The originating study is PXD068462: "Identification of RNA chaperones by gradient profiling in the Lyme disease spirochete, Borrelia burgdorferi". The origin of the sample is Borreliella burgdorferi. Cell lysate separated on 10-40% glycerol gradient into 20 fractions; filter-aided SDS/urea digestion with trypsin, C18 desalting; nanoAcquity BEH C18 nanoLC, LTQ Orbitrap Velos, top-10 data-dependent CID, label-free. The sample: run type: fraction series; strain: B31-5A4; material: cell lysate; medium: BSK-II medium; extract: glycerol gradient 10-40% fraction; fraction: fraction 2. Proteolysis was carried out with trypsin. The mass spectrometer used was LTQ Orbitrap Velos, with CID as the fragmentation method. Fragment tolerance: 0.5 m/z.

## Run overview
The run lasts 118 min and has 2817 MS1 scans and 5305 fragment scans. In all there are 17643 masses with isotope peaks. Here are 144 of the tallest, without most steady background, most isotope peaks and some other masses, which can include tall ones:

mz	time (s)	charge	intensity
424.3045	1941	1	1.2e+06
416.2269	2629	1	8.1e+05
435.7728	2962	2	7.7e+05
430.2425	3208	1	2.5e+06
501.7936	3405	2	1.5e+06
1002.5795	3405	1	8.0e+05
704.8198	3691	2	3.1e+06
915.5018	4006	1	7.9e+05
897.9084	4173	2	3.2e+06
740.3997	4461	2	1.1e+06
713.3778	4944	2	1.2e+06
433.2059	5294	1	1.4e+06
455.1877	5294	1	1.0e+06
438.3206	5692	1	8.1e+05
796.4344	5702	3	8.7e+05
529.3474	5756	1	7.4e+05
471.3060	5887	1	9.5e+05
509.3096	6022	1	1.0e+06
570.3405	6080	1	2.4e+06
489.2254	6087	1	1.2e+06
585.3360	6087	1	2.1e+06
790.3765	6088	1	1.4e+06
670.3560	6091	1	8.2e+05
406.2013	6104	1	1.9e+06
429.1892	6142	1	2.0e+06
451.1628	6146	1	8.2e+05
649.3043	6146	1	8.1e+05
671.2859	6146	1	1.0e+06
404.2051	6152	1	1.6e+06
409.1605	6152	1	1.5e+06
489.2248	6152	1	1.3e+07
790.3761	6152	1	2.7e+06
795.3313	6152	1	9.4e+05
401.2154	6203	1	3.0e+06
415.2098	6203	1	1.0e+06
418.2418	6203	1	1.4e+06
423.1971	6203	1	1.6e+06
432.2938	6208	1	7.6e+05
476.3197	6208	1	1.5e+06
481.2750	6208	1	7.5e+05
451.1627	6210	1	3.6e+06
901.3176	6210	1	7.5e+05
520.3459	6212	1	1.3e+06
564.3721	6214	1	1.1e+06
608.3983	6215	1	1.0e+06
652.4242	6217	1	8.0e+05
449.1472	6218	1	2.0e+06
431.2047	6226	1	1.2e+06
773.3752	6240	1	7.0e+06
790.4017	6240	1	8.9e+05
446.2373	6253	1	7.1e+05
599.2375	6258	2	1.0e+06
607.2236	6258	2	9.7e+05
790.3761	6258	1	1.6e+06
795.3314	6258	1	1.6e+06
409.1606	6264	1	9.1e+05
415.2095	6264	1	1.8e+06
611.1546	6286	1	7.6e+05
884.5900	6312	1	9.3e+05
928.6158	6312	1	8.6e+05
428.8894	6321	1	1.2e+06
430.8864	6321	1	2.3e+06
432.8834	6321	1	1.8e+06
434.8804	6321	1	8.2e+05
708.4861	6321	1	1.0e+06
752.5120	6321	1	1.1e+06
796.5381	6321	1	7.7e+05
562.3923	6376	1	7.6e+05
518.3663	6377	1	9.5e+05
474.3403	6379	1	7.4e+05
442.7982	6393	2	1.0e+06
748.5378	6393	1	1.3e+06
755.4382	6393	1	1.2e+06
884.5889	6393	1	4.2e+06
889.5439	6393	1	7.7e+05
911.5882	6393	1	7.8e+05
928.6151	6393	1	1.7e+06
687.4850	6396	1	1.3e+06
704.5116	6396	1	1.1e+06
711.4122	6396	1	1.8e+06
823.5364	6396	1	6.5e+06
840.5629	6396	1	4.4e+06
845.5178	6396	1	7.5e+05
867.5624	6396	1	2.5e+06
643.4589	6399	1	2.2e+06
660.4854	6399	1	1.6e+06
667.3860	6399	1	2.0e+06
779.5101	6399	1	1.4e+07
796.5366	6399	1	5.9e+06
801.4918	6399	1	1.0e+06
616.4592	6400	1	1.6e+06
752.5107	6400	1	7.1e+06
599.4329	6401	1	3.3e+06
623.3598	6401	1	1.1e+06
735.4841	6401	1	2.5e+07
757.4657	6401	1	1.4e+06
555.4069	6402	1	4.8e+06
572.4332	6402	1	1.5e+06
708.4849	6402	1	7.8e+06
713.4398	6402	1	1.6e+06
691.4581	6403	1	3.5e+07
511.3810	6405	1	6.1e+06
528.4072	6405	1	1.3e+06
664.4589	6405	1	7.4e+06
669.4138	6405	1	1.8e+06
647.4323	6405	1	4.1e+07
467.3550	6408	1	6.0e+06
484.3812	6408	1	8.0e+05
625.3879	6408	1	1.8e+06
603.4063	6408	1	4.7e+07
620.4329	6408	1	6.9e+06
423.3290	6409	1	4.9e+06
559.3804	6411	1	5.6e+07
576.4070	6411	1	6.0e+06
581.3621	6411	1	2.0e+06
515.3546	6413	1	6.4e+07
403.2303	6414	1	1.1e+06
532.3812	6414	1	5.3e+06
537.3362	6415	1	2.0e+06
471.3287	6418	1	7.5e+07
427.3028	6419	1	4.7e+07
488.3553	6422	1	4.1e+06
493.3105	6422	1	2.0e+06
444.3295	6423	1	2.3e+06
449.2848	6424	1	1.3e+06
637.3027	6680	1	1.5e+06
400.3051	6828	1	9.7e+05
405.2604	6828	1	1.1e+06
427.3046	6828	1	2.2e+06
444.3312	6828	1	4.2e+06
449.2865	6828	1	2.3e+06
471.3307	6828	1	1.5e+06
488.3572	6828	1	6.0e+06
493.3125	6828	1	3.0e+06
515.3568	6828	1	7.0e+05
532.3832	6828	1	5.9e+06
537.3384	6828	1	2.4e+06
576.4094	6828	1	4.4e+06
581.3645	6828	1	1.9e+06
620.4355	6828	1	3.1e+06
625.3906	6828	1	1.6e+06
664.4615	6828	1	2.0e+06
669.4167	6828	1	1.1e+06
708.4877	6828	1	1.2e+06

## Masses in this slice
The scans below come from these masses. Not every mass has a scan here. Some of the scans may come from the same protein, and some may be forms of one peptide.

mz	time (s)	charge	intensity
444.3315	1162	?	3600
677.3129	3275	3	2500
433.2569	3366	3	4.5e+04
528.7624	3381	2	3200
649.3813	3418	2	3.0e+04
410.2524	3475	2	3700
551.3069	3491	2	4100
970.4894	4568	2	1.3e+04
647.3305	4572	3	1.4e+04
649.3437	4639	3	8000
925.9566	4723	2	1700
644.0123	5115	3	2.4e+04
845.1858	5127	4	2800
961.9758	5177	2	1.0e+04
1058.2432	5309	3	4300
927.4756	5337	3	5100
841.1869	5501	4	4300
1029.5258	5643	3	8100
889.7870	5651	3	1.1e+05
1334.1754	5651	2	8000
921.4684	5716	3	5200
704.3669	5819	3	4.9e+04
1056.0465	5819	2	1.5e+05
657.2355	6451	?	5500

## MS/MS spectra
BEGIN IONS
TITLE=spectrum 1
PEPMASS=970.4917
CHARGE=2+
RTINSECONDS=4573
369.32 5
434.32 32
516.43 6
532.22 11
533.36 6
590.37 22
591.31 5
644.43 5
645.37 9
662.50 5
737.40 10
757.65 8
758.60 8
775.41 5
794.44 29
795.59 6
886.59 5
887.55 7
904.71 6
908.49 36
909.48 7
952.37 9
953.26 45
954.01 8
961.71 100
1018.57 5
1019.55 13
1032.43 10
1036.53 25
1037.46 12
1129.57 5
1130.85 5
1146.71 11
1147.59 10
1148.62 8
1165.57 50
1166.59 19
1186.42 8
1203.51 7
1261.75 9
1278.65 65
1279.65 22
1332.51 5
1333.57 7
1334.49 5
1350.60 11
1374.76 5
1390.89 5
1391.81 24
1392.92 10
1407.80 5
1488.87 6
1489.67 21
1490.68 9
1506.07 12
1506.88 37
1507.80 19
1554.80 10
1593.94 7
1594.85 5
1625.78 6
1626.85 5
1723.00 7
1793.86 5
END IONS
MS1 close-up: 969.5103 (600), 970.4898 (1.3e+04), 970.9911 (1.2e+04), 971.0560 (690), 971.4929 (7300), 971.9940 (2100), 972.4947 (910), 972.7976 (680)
Plausible peptides:
1. QSVAYILEQNGFGVSEAK	secure, 99%
Labelled peaks: 434.32 [y(4)], 533.36 [y(5)], 590.37 [y(6)], 737.40 [y(7)], 794.44 [y(8)], 908.49 [y(9)], 1036.53 [y(10)], 1165.57 [y(11)], 1278.65 [y(12)], 1391.81 [y(13)], 1554.80 [y(14)], 1625.78 [y(15)], 662.50 [b(6)], 775.41 [b(7)], 1032.43 [b(9)], 1146.71 [b(10)], 1203.51 [b(11)], 1350.60 [b(12)], 1407.80 [b(13)], 1506.88 [b(14)], 1593.94 [b(15)], 1723.00 [b(16)], 1793.86 [b(17)], 516.43 [y(5)-NH3], 1018.57 [y(10)-H2O], 1019.55 [y(10)-NH3], 1374.76 [y(13)-NH3], 369.32 [b(4)-NH3], 532.22 [b(5)-NH3], 644.43 [b(6)-H2O], 645.37 [b(6)-NH3], 886.59 [b(8)-H2O], 887.55 [b(8)-NH3], 1129.57 [b(10)-NH3], 1333.57 [b(12)-NH3], 1488.87 [b(14)-H2O], 1489.67 [b(14)-NH3], 961.71 [parent-H2O++], 591.31 [y(6) iso1], 795.59 [y(8) iso1], 909.48 [y(9) iso1], 1037.46 [y(10) iso1], 1166.59 [y(11) iso1], 1279.65 [y(12) iso1], 1334.49 [b(12)-NH3 iso1], 1392.92 [y(13) iso1], 1490.68 [b(14)-NH3 iso1], 1507.80 [b(14) iso1], 1594.85 [b(15) iso1], 1626.85 [y(15) iso1]

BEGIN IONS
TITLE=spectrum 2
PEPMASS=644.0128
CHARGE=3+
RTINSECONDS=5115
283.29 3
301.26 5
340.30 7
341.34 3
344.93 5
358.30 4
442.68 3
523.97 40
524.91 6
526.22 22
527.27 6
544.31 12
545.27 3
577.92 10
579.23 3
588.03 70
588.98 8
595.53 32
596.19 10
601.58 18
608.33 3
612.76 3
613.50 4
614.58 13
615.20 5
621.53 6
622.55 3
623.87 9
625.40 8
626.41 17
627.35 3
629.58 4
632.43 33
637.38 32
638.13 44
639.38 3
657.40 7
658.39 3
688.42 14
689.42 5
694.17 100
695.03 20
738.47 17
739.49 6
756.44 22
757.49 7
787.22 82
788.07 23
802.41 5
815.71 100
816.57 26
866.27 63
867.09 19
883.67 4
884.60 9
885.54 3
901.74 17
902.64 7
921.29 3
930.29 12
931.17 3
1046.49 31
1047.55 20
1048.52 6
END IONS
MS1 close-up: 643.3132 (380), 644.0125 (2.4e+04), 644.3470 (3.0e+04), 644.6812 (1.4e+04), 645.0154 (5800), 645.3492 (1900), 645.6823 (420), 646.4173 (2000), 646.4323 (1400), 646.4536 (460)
Plausible peptides:
1. AGATGWLVKPFNPEALMK	secure, 99%
Labelled peaks: 688.42 [y(6)], 802.41 [y(7)], 1046.49 [y(9)], 523.97 [y(9)++], 588.03 [y(10)++], 637.38 [y(11)++], 694.17 [y(12)++], 787.22 [y(13)++], 815.71 [y(14)++], 866.27 [y(15)++], 577.92 [y(15)+++], 901.74 [y(16)++], 601.58 [y(16)+++], 930.29 [y(17)++], 301.26 [b(4)], 358.30 [b(5)], 544.31 [b(6)], 657.40 [b(7)], 756.44 [b(8)], 884.60 [b(9)], 526.22 [b(6)-H2O], 639.38 [b(7)-H2O], 738.47 [b(8)-H2O], 527.27 [b(6)-H2O iso1], 545.27 [b(6) iso1], 658.39 [b(7) iso1], 689.42 [y(6) iso1], 739.49 [b(8)-H2O iso1], 757.49 [b(8) iso1], 885.54 [b(9) iso1], 1047.55 [y(9) iso1]

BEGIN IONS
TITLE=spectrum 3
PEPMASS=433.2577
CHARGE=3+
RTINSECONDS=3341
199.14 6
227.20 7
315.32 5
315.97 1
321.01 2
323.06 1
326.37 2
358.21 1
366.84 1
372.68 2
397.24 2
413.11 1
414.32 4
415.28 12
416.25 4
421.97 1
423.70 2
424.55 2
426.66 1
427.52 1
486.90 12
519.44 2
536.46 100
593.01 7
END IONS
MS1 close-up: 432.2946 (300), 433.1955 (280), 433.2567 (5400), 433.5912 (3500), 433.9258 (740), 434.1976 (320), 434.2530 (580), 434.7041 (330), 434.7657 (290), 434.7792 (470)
Plausible peptides:
1. ILVIDDNRAIR	secure, 98%
Labelled peaks: 315.32 [y(5)++], 486.90 [y(8)++], 536.46 [y(9)++], 593.01 [y(10)++], 227.20 [b(2)], 199.14 [a(2)]

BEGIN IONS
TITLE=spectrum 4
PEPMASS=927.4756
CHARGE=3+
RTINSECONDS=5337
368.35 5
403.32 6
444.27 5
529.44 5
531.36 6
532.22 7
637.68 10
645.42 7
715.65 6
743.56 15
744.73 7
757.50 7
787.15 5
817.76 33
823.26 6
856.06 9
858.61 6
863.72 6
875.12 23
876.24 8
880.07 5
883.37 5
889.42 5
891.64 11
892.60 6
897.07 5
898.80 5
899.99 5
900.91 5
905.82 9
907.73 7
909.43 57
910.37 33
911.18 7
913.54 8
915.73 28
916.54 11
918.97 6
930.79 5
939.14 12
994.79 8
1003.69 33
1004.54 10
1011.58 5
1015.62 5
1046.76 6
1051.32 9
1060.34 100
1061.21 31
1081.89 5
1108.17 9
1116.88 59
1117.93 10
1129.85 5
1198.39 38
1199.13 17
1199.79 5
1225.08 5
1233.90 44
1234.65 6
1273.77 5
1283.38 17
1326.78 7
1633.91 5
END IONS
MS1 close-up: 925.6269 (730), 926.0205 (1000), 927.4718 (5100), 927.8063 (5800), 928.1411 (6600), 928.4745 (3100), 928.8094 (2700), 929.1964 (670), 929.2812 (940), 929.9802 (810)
Plausible peptides:
1. QSVAYILEQN(deam)GFGVSEAKDGLEGVLR	probable, 90%
Labelled peaks: 444.27 [y(4)], 743.56 [y(7)], 858.61 [y(8)], 529.44 [y(10)++], 1273.77 [y(12)], 637.68 [y(12)++], 715.65 [y(14)++], 1633.91 [y(16)], 817.76 [y(16)++], 875.12 [y(17)++], 939.14 [y(18)++], 1003.69 [y(19)++], 1060.34 [y(20)++], 1116.88 [y(21)++], 1198.39 [y(22)++], 1233.90 [y(23)++], 1283.38 [y(24)++], 856.06 [y(24)+++], 1326.78 [y(25)++], 1051.32 [y(20)-H2O++], 531.36 [b(5)-H2O], 532.22 [b(5)-NH3], 645.42 [b(6)-NH3], 757.50 [b(7)-H2O], 1015.62 [b(9)-NH3], 744.73 [y(7) iso1]

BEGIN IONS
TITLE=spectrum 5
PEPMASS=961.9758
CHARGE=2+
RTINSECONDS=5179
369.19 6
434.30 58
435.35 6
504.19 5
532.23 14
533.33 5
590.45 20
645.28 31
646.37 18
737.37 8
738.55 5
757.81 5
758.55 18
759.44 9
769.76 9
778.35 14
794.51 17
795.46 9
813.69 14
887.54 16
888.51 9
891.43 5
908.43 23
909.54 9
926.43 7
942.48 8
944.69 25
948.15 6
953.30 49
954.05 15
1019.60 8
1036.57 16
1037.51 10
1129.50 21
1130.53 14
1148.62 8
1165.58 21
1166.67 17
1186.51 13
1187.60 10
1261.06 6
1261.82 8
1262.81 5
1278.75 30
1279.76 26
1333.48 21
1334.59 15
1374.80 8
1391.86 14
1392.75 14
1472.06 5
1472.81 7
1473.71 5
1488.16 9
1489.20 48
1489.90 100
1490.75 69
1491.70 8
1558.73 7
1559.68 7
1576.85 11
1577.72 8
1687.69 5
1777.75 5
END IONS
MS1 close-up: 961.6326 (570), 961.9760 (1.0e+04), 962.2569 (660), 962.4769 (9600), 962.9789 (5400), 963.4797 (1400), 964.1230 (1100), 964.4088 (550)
Against scan 1, the neutral mass is about 17.03 Da lighter. The peaks in common include scan 1's y(6), y(7), y(8), y(9), y(10), y(11), y(12) and y(13). Moved by the same mass: that scan's b(6) to 645.28, b(7) to 758.55, b(10) to 1129.50, b(11) to 1186.51, b(12) to 1333.48.
Plausible peptides:
1. (pyro)-QSVAYILEQNGFGVSEAK	secure, 99%
Labelled peaks: 434.30 [y(4)], 590.45 [y(6)], 737.37 [y(7)], 794.51 [y(8)], 908.43 [y(9)], 1036.57 [y(10)], 1165.58 [y(11)], 1278.75 [y(12)], 1391.86 [y(13)], 778.35 [y(14)++], 813.69 [y(15)++], 369.19 [b(4)], 532.23 [b(5)], 645.28 [b(6)], 758.55 [b(7)], 887.54 [b(8)], 1129.50 [b(10)], 1186.51 [b(11)], 1333.48 [b(12)], 1489.90 [b(14)], 1576.85 [b(15)], 891.43 [y(9)-NH3], 1019.60 [y(10)-NH3], 1148.62 [y(11)-NH3], 1261.82 [y(12)-NH3], 1374.80 [y(13)-NH3], 1472.81 [b(14)-NH3], 1558.73 [b(15)-H2O], 1687.69 [b(16)-H2O], 504.19 [a(5)], 953.30 [parent-H2O++], 435.35 [y(4) iso1], 738.55 [y(7) iso1], 759.44 [b(7) iso1], 795.46 [y(8) iso1], 888.51 [b(8) iso1], 909.54 [y(9) iso1], 1037.51 [y(10) iso1], 1130.53 [b(10) iso1], 1166.67 [y(11) iso1], 1187.60 [b(11) iso1], 1262.81 [y(12)-NH3 iso1], 1279.76 [y(12) iso1], 1334.59 [b(12) iso1], 1392.75 [y(13) iso1], 1473.71 [b(14)-NH3 iso1], 1490.75 [b(14) iso1], 1577.72 [b(15) iso1]

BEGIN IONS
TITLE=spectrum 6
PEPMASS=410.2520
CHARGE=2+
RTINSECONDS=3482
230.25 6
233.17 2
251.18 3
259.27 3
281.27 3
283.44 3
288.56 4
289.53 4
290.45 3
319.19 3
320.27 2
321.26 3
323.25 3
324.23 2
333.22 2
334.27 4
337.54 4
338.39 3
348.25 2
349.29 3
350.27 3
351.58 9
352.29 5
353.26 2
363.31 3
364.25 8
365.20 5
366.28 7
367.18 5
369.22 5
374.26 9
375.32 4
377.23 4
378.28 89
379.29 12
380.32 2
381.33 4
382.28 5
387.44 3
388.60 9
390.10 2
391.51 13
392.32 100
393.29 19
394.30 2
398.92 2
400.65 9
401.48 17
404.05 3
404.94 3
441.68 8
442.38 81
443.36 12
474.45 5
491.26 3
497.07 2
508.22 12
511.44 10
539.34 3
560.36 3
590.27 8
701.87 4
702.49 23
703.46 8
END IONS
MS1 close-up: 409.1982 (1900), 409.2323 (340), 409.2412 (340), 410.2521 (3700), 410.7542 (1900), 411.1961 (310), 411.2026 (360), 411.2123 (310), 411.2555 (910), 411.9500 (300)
Plausible peptides:
1. TKVIPYV	probable, 95%
Labelled peaks: 281.27 [y(2)], 378.28 [y(3)], 491.26 [y(4)], 230.25 [b(2)], 442.38 [b(4)], 539.34 [b(5)], 702.49 [b(6)], 511.44 [a(5)], 401.48 [parent-H2O++], 379.29 [y(3) iso1], 443.36 [b(4) iso1], 703.46 [b(6) iso1]

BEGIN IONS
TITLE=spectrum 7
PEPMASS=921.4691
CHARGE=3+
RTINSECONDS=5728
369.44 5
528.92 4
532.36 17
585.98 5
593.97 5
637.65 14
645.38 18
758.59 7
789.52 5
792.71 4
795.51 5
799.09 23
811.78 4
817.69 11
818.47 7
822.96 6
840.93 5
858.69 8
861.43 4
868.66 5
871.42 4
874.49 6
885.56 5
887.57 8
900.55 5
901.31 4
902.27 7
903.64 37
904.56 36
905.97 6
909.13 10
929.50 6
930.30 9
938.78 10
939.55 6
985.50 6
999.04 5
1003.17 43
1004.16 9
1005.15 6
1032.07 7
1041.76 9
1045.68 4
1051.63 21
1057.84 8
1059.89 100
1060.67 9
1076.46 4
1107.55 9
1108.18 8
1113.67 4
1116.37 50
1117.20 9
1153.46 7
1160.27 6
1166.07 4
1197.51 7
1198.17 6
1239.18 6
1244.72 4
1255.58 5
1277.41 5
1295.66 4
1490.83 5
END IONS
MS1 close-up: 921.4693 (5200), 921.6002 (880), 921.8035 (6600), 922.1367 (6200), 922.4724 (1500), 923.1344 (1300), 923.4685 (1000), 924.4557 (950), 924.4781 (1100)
Relative to scan 5, this peptide measures about 839.45 Da heavier. The peaks in common include scan 5's b(5), b(6), b(7) and b(8).
Plausible peptides:
1. (pyro)-QSVAYILEQNGFGVSEAKDGLEGVLR	probable, 90%
Labelled peaks: 858.69 [y(8)], 1057.84 [y(10)], 637.65 [y(12)++], 817.69 [y(16)++], 874.49 [y(17)++], 938.78 [y(18)++], 1003.17 [y(19)++], 1059.89 [y(20)++], 1116.37 [y(21)++], 799.09 [y(22)+++], 532.36 [b(5)], 645.38 [b(6)], 758.59 [b(7)], 887.57 [b(8)], 1160.27 [b(22)++], 1107.55 [y(21)-H2O++ or y(21)-NH3++]

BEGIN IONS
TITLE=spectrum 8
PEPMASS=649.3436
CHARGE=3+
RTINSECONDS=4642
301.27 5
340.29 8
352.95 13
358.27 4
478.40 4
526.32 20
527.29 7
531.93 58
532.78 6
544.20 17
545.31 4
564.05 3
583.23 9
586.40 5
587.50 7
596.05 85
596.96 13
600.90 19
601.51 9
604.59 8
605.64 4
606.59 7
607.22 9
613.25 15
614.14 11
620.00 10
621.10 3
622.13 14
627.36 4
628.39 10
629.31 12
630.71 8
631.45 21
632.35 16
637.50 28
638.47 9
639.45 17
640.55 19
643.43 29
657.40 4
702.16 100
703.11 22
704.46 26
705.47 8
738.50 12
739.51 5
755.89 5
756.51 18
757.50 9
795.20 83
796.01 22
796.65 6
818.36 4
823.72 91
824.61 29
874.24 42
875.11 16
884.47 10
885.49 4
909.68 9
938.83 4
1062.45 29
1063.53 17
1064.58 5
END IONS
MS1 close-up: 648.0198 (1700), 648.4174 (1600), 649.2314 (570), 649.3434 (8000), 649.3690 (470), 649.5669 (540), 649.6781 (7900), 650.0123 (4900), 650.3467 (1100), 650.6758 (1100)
Against scan 2, the neutral mass is about 15.99 Da heavier. Recurring here: scan 2's b(4), b(5), b(6), b(7), b(8) and b(9). Shifted by that mass, divided by the ion's charge: scan 2's y(6) to 704.46, y(7) to 818.36, y(9) to 1062.45, y(9)++ to 531.93, y(10)++ to 596.05.
Plausible peptides:
1. AGATGWLVKPFNPEALM(ox)K	secure, 99%
Labelled peaks: 478.40 [y(4)], 607.22 [y(5)], 704.46 [y(6)], 352.95 [y(6)++], 818.36 [y(7)], 1062.45 [y(9)], 531.93 [y(9)++], 596.05 [y(10)++], 702.16 [y(12)++], 795.20 [y(13)++], 823.72 [y(14)++], 874.24 [y(15)++], 583.23 [y(15)+++], 909.68 [y(16)++], 301.27 [b(4)], 358.27 [b(5)], 544.20 [b(6)], 657.40 [b(7)], 756.51 [b(8)], 884.47 [b(9)], 622.13 [b(12)++], 526.32 [b(6)-H2O], 738.50 [b(8)-H2O], 629.31 [a(7)], 643.43 [parent-H2O+++], 527.29 [b(6)-H2O iso1], 545.31 [b(6) iso1], 705.47 [y(6) iso1], 739.51 [b(8)-H2O iso1], 757.50 [b(8) iso1], 885.49 [b(9) iso1], 1063.53 [y(9) iso1]

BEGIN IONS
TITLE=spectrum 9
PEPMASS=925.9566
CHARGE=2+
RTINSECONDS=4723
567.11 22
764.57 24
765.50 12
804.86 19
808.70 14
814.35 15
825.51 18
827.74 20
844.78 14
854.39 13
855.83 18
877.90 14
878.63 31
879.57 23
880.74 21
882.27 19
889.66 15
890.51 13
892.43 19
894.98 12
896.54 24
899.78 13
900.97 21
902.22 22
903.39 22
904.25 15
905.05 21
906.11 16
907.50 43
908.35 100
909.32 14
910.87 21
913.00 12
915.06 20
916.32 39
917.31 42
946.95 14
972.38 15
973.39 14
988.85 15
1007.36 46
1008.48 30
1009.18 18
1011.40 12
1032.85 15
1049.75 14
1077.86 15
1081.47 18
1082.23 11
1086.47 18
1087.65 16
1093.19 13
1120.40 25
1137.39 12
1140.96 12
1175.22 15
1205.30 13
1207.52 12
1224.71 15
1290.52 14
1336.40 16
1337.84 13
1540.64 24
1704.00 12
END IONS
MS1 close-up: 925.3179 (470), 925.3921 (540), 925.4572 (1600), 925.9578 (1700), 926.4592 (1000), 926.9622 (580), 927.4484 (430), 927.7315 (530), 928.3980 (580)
Plausible peptides:
1. AESLIESLENPEEVYK with an M+1 precursor	secure, 99%
Labelled peaks: 878.63 [y(7)], 1007.36 [y(8)], 1120.40 [y(9)], 1207.52 [y(10)], 1336.40 [y(11)], 972.38 [b(9)], 1086.47 [b(10)], 1540.64 [b(14)], 825.51 [y(14)++ or b(8)-H2O], 916.32 [parent-H2O++], 917.31 [parent-NH3++], 1008.48 [y(8) iso1]

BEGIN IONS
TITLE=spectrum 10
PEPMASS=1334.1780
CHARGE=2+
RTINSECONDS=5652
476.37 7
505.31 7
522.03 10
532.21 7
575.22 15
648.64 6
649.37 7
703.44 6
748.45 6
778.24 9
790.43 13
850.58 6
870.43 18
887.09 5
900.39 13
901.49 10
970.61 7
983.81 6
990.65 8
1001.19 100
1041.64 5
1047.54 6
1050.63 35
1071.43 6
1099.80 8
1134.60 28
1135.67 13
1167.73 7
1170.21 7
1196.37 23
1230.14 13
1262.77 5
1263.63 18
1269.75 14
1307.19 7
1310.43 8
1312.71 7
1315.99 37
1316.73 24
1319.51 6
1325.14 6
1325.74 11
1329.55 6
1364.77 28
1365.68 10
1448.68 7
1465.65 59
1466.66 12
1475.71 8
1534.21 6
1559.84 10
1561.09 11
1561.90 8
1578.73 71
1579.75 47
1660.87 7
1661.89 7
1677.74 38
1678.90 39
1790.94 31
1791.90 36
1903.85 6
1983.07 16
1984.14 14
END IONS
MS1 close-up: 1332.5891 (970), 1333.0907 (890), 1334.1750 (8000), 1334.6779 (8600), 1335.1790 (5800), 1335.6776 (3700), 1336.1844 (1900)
Plausible peptides:
1. EFGSFVPILVLTTESEQSKVDEGR	secure, 99%
Labelled peaks: 476.37 [y(4)], 575.22 [y(5)], 703.44 [y(6)], 790.43 [y(7)], 1047.54 [y(9)], 1134.60 [y(10)], 1263.63 [y(11)], 1364.77 [y(12)], 1465.65 [y(13)], 1578.73 [y(14)], 1677.74 [y(15)], 1790.94 [y(16)], 1903.85 [y(17)], 1001.19 [y(18)++], 1050.63 [y(19)++], 1167.73 [y(21)++], 1196.37 [y(22)++], 1269.75 [y(23)++], 990.65 [b(9)], 900.39 [y(8)-H2O], 1448.68 [y(13)-NH3], 1660.87 [y(15)-NH3], 887.09 [y(16)-H2O++], 1983.07 [y(18)-H2O], 1041.64 [y(19)-H2O++], 649.37 [b(6)-H2O], 1071.43 [b(10)-H2O], 1325.14 [parent-H2O++], 1135.67 [y(10) iso1], 1365.68 [y(12) iso1], 1466.66 [y(13) iso1], 1579.75 [y(14) iso1], 1661.89 [y(15)-NH3 iso1], 1678.90 [y(15) iso1], 1791.90 [y(16) iso1], 1984.14 [y(18)-H2O iso1]

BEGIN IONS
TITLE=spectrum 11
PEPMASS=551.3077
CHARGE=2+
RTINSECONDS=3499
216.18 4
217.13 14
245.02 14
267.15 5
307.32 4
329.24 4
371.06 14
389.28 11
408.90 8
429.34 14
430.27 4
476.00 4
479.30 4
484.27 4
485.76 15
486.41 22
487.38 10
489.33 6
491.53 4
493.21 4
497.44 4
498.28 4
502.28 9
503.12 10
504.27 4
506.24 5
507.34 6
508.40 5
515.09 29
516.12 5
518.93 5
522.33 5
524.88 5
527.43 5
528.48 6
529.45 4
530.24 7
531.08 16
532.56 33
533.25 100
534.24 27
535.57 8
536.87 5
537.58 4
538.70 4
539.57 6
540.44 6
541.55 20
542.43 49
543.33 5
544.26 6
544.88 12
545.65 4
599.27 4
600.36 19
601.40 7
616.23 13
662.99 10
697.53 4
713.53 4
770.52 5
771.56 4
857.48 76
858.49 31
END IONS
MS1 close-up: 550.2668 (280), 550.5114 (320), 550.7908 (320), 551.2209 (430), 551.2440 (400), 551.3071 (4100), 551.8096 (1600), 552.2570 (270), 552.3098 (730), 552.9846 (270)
Plausible peptides:
1. MISGLNPTLR	secure, 99%
Labelled peaks: 486.41 [y(4)], 600.36 [y(5)], 770.52 [y(7)], 857.48 [y(8)], 429.34 [y(8)++], 485.76 [y(9)++], 245.02 [b(2)], 502.28 [b(5)], 616.23 [b(6)], 371.06 [b(4)-H2O], 484.27 [b(5)-H2O], 599.27 [b(6)-NH3], 217.13 [a(2)], 389.28 [y(3) or b(4)], 542.43 [parent-H2O++], 601.40 [y(5) iso1], 858.49 [y(8) iso1]

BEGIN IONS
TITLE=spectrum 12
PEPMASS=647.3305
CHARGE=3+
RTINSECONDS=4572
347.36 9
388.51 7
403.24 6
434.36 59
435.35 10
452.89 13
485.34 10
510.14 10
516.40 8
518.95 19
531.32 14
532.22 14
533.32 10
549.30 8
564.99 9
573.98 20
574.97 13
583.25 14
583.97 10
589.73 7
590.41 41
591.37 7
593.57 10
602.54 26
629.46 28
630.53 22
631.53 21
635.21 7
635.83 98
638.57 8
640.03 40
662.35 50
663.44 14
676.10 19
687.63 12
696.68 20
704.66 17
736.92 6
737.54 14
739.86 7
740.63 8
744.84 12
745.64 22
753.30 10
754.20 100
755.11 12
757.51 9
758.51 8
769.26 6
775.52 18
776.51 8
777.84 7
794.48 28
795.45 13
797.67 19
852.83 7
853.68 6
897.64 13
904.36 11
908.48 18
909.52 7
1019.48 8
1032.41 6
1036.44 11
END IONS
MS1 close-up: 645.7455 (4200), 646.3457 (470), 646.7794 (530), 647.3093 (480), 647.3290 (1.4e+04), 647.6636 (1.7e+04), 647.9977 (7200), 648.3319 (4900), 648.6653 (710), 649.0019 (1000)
Same neutral mass as scan 1, at another charge and at about the same time. Recurring here: scan 1's b(6), b(7), y(4), y(5), y(6), y(7), y(8) and y(9).
Plausible peptides:
1. QSVAYILEQNGFGVSEAK	secure, 99%
Labelled peaks: 347.36 [y(3)], 434.36 [y(4)], 533.32 [y(5)], 590.41 [y(6)], 737.54 [y(7)], 794.48 [y(8)], 908.48 [y(9)], 518.95 [y(10)++], 583.25 [y(11)++], 640.03 [y(12)++], 696.68 [y(13)++], 777.84 [y(14)++], 549.30 [b(5)], 662.35 [b(6)], 775.52 [b(7)], 573.98 [b(10)++], 602.54 [b(11)++], 676.10 [b(12)++], 704.66 [b(13)++], 754.20 [b(14)++], 797.67 [b(15)++], 531.32 [b(5)-H2O], 757.51 [b(7)-H2O], 564.99 [b(10)-H2O++], 897.64 [b(17)++ or y(17)-H2O++], 435.35 [y(4) iso1], 591.37 [y(6) iso1], 663.44 [b(6) iso1], 795.45 [y(8) iso1], 909.52 [y(9) iso1]

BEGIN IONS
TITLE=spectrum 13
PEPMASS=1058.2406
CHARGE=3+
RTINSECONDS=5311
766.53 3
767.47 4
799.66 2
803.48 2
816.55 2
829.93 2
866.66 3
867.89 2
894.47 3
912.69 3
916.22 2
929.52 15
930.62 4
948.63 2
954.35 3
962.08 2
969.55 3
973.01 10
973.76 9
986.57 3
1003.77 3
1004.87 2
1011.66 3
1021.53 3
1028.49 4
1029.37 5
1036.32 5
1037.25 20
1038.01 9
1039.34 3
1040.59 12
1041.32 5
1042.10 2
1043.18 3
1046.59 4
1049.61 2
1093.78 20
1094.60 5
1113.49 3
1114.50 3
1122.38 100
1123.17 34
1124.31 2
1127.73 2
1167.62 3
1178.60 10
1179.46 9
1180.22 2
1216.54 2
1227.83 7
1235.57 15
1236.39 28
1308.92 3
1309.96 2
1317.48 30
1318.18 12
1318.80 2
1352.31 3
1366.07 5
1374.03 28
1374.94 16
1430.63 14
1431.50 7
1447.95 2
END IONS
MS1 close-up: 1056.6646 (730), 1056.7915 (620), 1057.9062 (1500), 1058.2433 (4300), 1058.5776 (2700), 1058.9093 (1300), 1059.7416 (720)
Plausible peptides:
1. AAAVIIYNIGLQNVQAGVVSQPAKDFLESR with an M+1 precursor	favoured, 65%
2. AAAVIIYNIGLQN(deam)VQAGVVSQPAKDFLESR	outside chance, 10%
3. AAAVIIYNIGLQNVQAGVVSQ(deam)PAKDFLESR	outside chance, 5%
The 1 Da shift has two readings: isotope or deamidation.
Labelled peaks (best match): 894.47 [y(7)], 973.01 [y(18)++], 1037.25 [y(19)++], 1093.78 [y(20)++], 1122.38 [y(21)++], 1178.60 [y(22)++], 1235.57 [y(23)++], 1317.48 [y(24)++], 1374.03 [y(25)++], 1430.63 [y(26)++], 816.55 [b(8)], 929.52 [b(9)], 986.57 [b(10)], 1227.83 [b(12)], 930.62 [b(9) iso1]

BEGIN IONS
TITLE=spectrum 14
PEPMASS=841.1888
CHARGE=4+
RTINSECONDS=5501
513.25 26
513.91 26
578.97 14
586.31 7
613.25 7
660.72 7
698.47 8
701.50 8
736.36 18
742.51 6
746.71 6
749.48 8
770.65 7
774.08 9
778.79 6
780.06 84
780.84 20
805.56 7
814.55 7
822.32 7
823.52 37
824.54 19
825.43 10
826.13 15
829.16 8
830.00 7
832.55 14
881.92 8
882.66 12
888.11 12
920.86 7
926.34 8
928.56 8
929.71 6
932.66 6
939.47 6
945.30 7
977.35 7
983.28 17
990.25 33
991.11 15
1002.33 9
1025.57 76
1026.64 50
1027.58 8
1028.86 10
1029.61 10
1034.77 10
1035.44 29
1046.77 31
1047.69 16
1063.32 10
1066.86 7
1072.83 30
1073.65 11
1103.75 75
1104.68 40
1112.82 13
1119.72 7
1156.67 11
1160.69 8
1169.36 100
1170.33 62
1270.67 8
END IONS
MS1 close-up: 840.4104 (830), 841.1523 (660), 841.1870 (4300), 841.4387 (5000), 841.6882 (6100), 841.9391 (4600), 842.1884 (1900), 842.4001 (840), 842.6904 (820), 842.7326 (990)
Plausible peptides:
1. FKEAVGQGDKDFDLVITDINMPNLDGIGVIK	secure, 99%
Labelled peaks: 586.31 [y(6)], 701.50 [y(7)], 814.55 [y(8)], 928.56 [y(9)], 1025.57 [y(10)], 513.25 [y(10)++], 1156.67 [y(11)], 578.97 [y(11)++], 1270.67 [y(12)], 881.92 [b(16)++], 990.25 [b(18)++], 1046.77 [b(19)++], 1103.75 [b(20)++], 736.36 [b(20)+++], 1169.36 [b(21)++], 780.06 [b(21)+++], 888.11 [b(24)+++], 926.34 [b(25)+++], 742.51 [b(7)-H2O], 1026.64 [y(10) iso1]

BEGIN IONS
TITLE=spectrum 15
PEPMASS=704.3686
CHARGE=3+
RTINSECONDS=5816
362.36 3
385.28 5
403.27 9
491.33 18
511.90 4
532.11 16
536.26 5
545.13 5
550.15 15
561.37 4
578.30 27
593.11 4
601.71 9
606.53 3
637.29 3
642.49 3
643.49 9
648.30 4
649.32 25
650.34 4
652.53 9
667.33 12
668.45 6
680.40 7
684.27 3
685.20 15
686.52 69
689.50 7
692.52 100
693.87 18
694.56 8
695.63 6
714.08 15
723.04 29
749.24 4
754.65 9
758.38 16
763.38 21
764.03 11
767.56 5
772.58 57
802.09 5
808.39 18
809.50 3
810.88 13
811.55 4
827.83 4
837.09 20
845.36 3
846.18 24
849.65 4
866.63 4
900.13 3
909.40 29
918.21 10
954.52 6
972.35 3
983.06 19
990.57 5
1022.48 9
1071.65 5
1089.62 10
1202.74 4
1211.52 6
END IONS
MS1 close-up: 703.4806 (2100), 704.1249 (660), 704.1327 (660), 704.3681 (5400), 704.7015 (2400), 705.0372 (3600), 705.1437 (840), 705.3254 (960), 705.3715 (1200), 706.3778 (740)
Compared with scan 10, this peptide measures about 556.26 Da lighter. Recurring here: that scan's b(9). Shifted by that mass: that scan's y(9) to 491.33 (y(4) here), y(10) to 578.30 (y(5) here), y(12) to 808.39 (y(7) here), y(13) to 909.40 (y(8) here), y(14) to 1022.48 (y(9) here).
Plausible peptides:
1. EFGSFVPILVLTTESEQSK	secure, 99%
Labelled peaks: 362.36 [y(3)], 491.33 [y(4)], 578.30 [y(5)], 808.39 [y(7)], 909.40 [y(8)], 1022.48 [y(9)], 511.90 [y(9)++], 723.04 [y(13)++], 772.58 [y(14)++], 846.18 [y(15)++], 918.21 [y(17)++], 667.33 [b(6)], 990.57 [b(9)], 1089.62 [b(10)], 1202.74 [b(11)], 601.71 [b(11)++], 652.53 [b(12)++], 767.56 [b(14)++], 810.88 [b(15)++], 714.08 [y(13)-H2O++], 837.09 [y(15)-H2O++], 403.27 [b(4)-H2O], 550.15 [b(5)-H2O], 649.32 [b(6)-H2O], 1071.65 [b(10)-H2O], 643.49 [b(12)-H2O++], 693.87 [b(13)-H2O++], 758.38 [b(14)-H2O++], 650.34 [b(6)-H2O iso1], 668.45 [b(6) iso1], 809.50 [y(7) iso1]

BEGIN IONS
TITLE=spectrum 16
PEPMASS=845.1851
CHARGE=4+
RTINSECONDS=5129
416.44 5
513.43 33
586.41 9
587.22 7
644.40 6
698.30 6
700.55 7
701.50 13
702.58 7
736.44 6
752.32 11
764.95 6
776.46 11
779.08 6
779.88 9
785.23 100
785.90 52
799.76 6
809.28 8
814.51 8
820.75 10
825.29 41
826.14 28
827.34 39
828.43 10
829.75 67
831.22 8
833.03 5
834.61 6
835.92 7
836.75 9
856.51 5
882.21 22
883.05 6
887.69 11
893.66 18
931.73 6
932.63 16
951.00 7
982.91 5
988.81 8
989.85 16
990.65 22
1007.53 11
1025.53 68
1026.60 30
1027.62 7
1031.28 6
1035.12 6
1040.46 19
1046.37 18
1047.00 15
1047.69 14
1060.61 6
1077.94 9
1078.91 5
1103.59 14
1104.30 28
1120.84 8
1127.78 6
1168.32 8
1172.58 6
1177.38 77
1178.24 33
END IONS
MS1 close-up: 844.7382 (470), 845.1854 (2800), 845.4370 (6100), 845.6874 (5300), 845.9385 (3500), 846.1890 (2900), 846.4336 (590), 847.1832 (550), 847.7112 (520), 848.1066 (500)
Against scan 14, this peptide measures about 15.99 Da heavier. The peaks in common include scan 14's b(16)++, b(19)++, b(20)++, y(6), y(7), y(8), y(10) and y(10)++. Moved by the same mass, divided by the ion's charge: that scan's b(21)++ to 1177.38, b(21)+++ to 785.23, y(11) to 1172.58.
Plausible peptides:
1. FKEAVGQGDKDFDLVITDINM(ox)PNLDGIGVIK	secure, 99%
Labelled peaks: 416.44 [y(4)], 586.41 [y(6)], 701.50 [y(7)], 814.51 [y(8)], 1025.53 [y(10)], 513.43 [y(10)++], 1172.58 [y(11)], 700.55 [y(13)++], 1060.61 [b(10)], 825.29 [b(15)++], 882.21 [b(16)++], 1047.00 [b(19)++], 1103.59 [b(20)++], 1177.38 [b(21)++], 785.23 [b(21)+++], 1040.46 [b(29)+++], 1168.32 [b(21)-H2O++], 932.63 [b(9) or b(17)++], 1007.53 [b(28)+++ or y(10)-H2O], 1077.94 [y(30)+++ or b(30)+++], 702.58 [y(7) iso1], 1026.60 [y(10) iso1]

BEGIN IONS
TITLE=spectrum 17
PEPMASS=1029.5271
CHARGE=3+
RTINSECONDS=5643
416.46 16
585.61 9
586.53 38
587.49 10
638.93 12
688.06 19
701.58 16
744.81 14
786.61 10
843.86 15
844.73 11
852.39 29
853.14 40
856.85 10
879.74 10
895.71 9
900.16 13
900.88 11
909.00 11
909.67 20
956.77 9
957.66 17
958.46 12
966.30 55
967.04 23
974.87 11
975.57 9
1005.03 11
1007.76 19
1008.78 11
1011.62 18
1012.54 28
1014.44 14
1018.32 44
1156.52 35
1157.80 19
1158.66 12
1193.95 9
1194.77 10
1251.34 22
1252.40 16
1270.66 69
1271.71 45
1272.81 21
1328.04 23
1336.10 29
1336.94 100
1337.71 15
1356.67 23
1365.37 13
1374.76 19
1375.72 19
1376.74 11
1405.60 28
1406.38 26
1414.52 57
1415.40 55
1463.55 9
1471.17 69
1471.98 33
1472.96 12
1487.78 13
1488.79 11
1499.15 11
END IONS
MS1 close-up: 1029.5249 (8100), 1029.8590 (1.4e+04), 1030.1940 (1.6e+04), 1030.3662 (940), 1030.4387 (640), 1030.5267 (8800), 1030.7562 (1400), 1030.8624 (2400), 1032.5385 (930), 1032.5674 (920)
Compared with scan 14, this peptide measures about 275.17 Da lighter. Shared peaks include that scan's y(6), y(7), y(11) and y(12). Shifted by that mass, divided by the ion's charge: scan 14's b(16)++ to 744.81 (b(14)++ here), b(18)++ to 852.39 (b(16)++ here), b(19)++ to 909.00 (b(17)++ here), b(20)++ to 966.30 (b(18)++ here).
Plausible peptides:
1. EAVGQGDKDFDLVITDINMPNLDGIGVIK	secure, 99%
Labelled peaks: 416.46 [y(4)], 586.53 [y(6)], 701.58 [y(7)], 1156.52 [y(11)], 1270.66 [y(12)], 856.85 [y(16)++], 1374.76 [b(13)], 688.06 [b(13)++], 1487.78 [b(14)], 744.81 [b(14)++], 852.39 [b(16)++], 909.00 [b(17)++], 966.30 [b(18)++], 1193.95 [b(22)++], 1251.34 [b(23)++], 1336.10 [b(25)++], 1414.52 [b(27)++], 1471.17 [b(28)++], 1356.67 [b(13)-H2O or y(25)-H2O++], 587.49 [y(6) iso1], 1271.71 [y(12) iso1], 1375.72 [b(13) iso1], 1488.79 [b(14) iso1]

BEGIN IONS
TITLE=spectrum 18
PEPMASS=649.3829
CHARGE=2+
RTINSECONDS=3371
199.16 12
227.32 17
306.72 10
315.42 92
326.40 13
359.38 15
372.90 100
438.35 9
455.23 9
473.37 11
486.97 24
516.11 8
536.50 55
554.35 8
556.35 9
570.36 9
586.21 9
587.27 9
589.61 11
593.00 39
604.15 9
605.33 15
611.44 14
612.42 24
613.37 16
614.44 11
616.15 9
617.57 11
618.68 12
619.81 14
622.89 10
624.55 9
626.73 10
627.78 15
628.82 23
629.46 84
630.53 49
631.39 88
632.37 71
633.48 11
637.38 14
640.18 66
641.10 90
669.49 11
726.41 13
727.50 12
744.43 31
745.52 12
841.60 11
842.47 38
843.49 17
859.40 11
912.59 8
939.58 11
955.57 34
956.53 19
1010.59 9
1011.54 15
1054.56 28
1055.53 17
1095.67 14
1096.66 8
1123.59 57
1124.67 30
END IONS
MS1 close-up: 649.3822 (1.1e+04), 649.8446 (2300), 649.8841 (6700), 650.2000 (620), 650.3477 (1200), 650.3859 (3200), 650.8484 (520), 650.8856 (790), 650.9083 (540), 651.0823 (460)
Same neutral mass as scan 3, in a different charge state. The peaks in common include scan 3's b(2), y(5)++, y(8)++, y(9)++ and y(10)++.
Plausible peptides:
1. ILVIDDNRAIR	secure, 99%
Labelled peaks: 359.38 [y(3)], 629.46 [y(5)], 315.42 [y(5)++], 744.43 [y(6)], 372.90 [y(6)++], 859.40 [y(7)], 486.97 [y(8)++], 536.50 [y(9)++], 593.00 [y(10)++], 227.32 [b(2)], 326.40 [b(3)], 554.35 [b(5)], 669.49 [b(6)], 939.58 [b(8)], 1010.59 [b(9)], 1123.59 [b(10)], 612.42 [y(5)-NH3], 726.41 [y(6)-H2O], 1054.56 [y(9)-NH3], 199.16 [a(2)], 640.18 [parent-H2O++], 745.52 [y(6) iso1], 1055.53 [y(9)-NH3 iso1], 1124.67 [b(10) iso1]

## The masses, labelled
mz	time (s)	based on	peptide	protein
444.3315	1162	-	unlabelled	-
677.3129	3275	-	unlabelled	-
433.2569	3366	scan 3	ILVIDDNRAIR	Chemotaxis response regulator (O51517)
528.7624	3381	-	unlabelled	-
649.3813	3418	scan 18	ILVIDDNRAIR	Chemotaxis response regulator (O51517)
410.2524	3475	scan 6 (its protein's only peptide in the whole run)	TKVIPYV	CSN1S2 of Bos taurus, a contaminant (rests on one peptide)
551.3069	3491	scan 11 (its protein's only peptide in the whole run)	MISGLNPTLR	DUF1893 domain-containing protein (O51390) (rests on one peptide)
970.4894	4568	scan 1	QSVAYILEQNGFGVSEAK	Chemotaxis response regulator (O51517)
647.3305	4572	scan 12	QSVAYILEQNGFGVSEAK	Chemotaxis response regulator (O51517)
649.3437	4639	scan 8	AGATGWLVKPFNPEALM(ox)K	Chemotaxis response regulator (O51517)
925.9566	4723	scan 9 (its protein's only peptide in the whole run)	AESLIESLENPEEVYK with an M+1 precursor	DUF1893 domain-containing protein (O51390) (rests on one peptide)
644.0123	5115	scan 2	AGATGWLVKPFNPEALMK	Chemotaxis response regulator (O51517)
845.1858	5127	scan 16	FKEAVGQGDKDFDLVITDINM(ox)PNLDGIGVIK	Chemotaxis response regulator (O51517)
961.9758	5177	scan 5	(pyro)-QSVAYILEQNGFGVSEAK	Chemotaxis response regulator (O51517)
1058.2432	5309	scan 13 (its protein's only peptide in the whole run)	AAAVIIYNIGLQNVQAGVVSQPAKDFLESR with an M+1 precursor (uncertain)	DUF1893 domain-containing protein (O51390), if the peptide is right (rests on one peptide)
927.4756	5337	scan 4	QSVAYILEQN(deam)GFGVSEAKDGLEGVLR	Chemotaxis response regulator (O51517)
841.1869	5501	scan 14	FKEAVGQGDKDFDLVITDINMPNLDGIGVIK	Chemotaxis response regulator (O51517)
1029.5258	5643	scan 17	EAVGQGDKDFDLVITDINMPNLDGIGVIK	Chemotaxis response regulator (O51517)
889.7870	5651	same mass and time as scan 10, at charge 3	EFGSFVPILVLTTESEQSKVDEGR	Chemotaxis response regulator (O51517)
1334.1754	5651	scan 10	EFGSFVPILVLTTESEQSKVDEGR	Chemotaxis response regulator (O51517)
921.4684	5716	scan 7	(pyro)-QSVAYILEQNGFGVSEAKDGLEGVLR	Chemotaxis response regulator (O51517)
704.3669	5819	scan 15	EFGSFVPILVLTTESEQSK	Chemotaxis response regulator (O51517)
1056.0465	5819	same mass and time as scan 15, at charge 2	EFGSFVPILVLTTESEQSK	Chemotaxis response regulator (O51517)
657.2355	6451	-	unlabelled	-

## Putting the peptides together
- Scans 1, 2, 3, 4, 5, 7, 8, 10, 12, 14, 15, 16, 17 and 18: 8 peptides of Chemotaxis response regulator (BB_0570, O51517). These scans cover residues 5-72, 76-99 and 101-118 of its 124 residues.
- Scans 9 and 11: 2 peptides of DUF1893 domain-containing protein (BB_0429, O51390). These scans cover residues 1-10 and 102-117 of its 129 residues. Scan 13 may belong here too.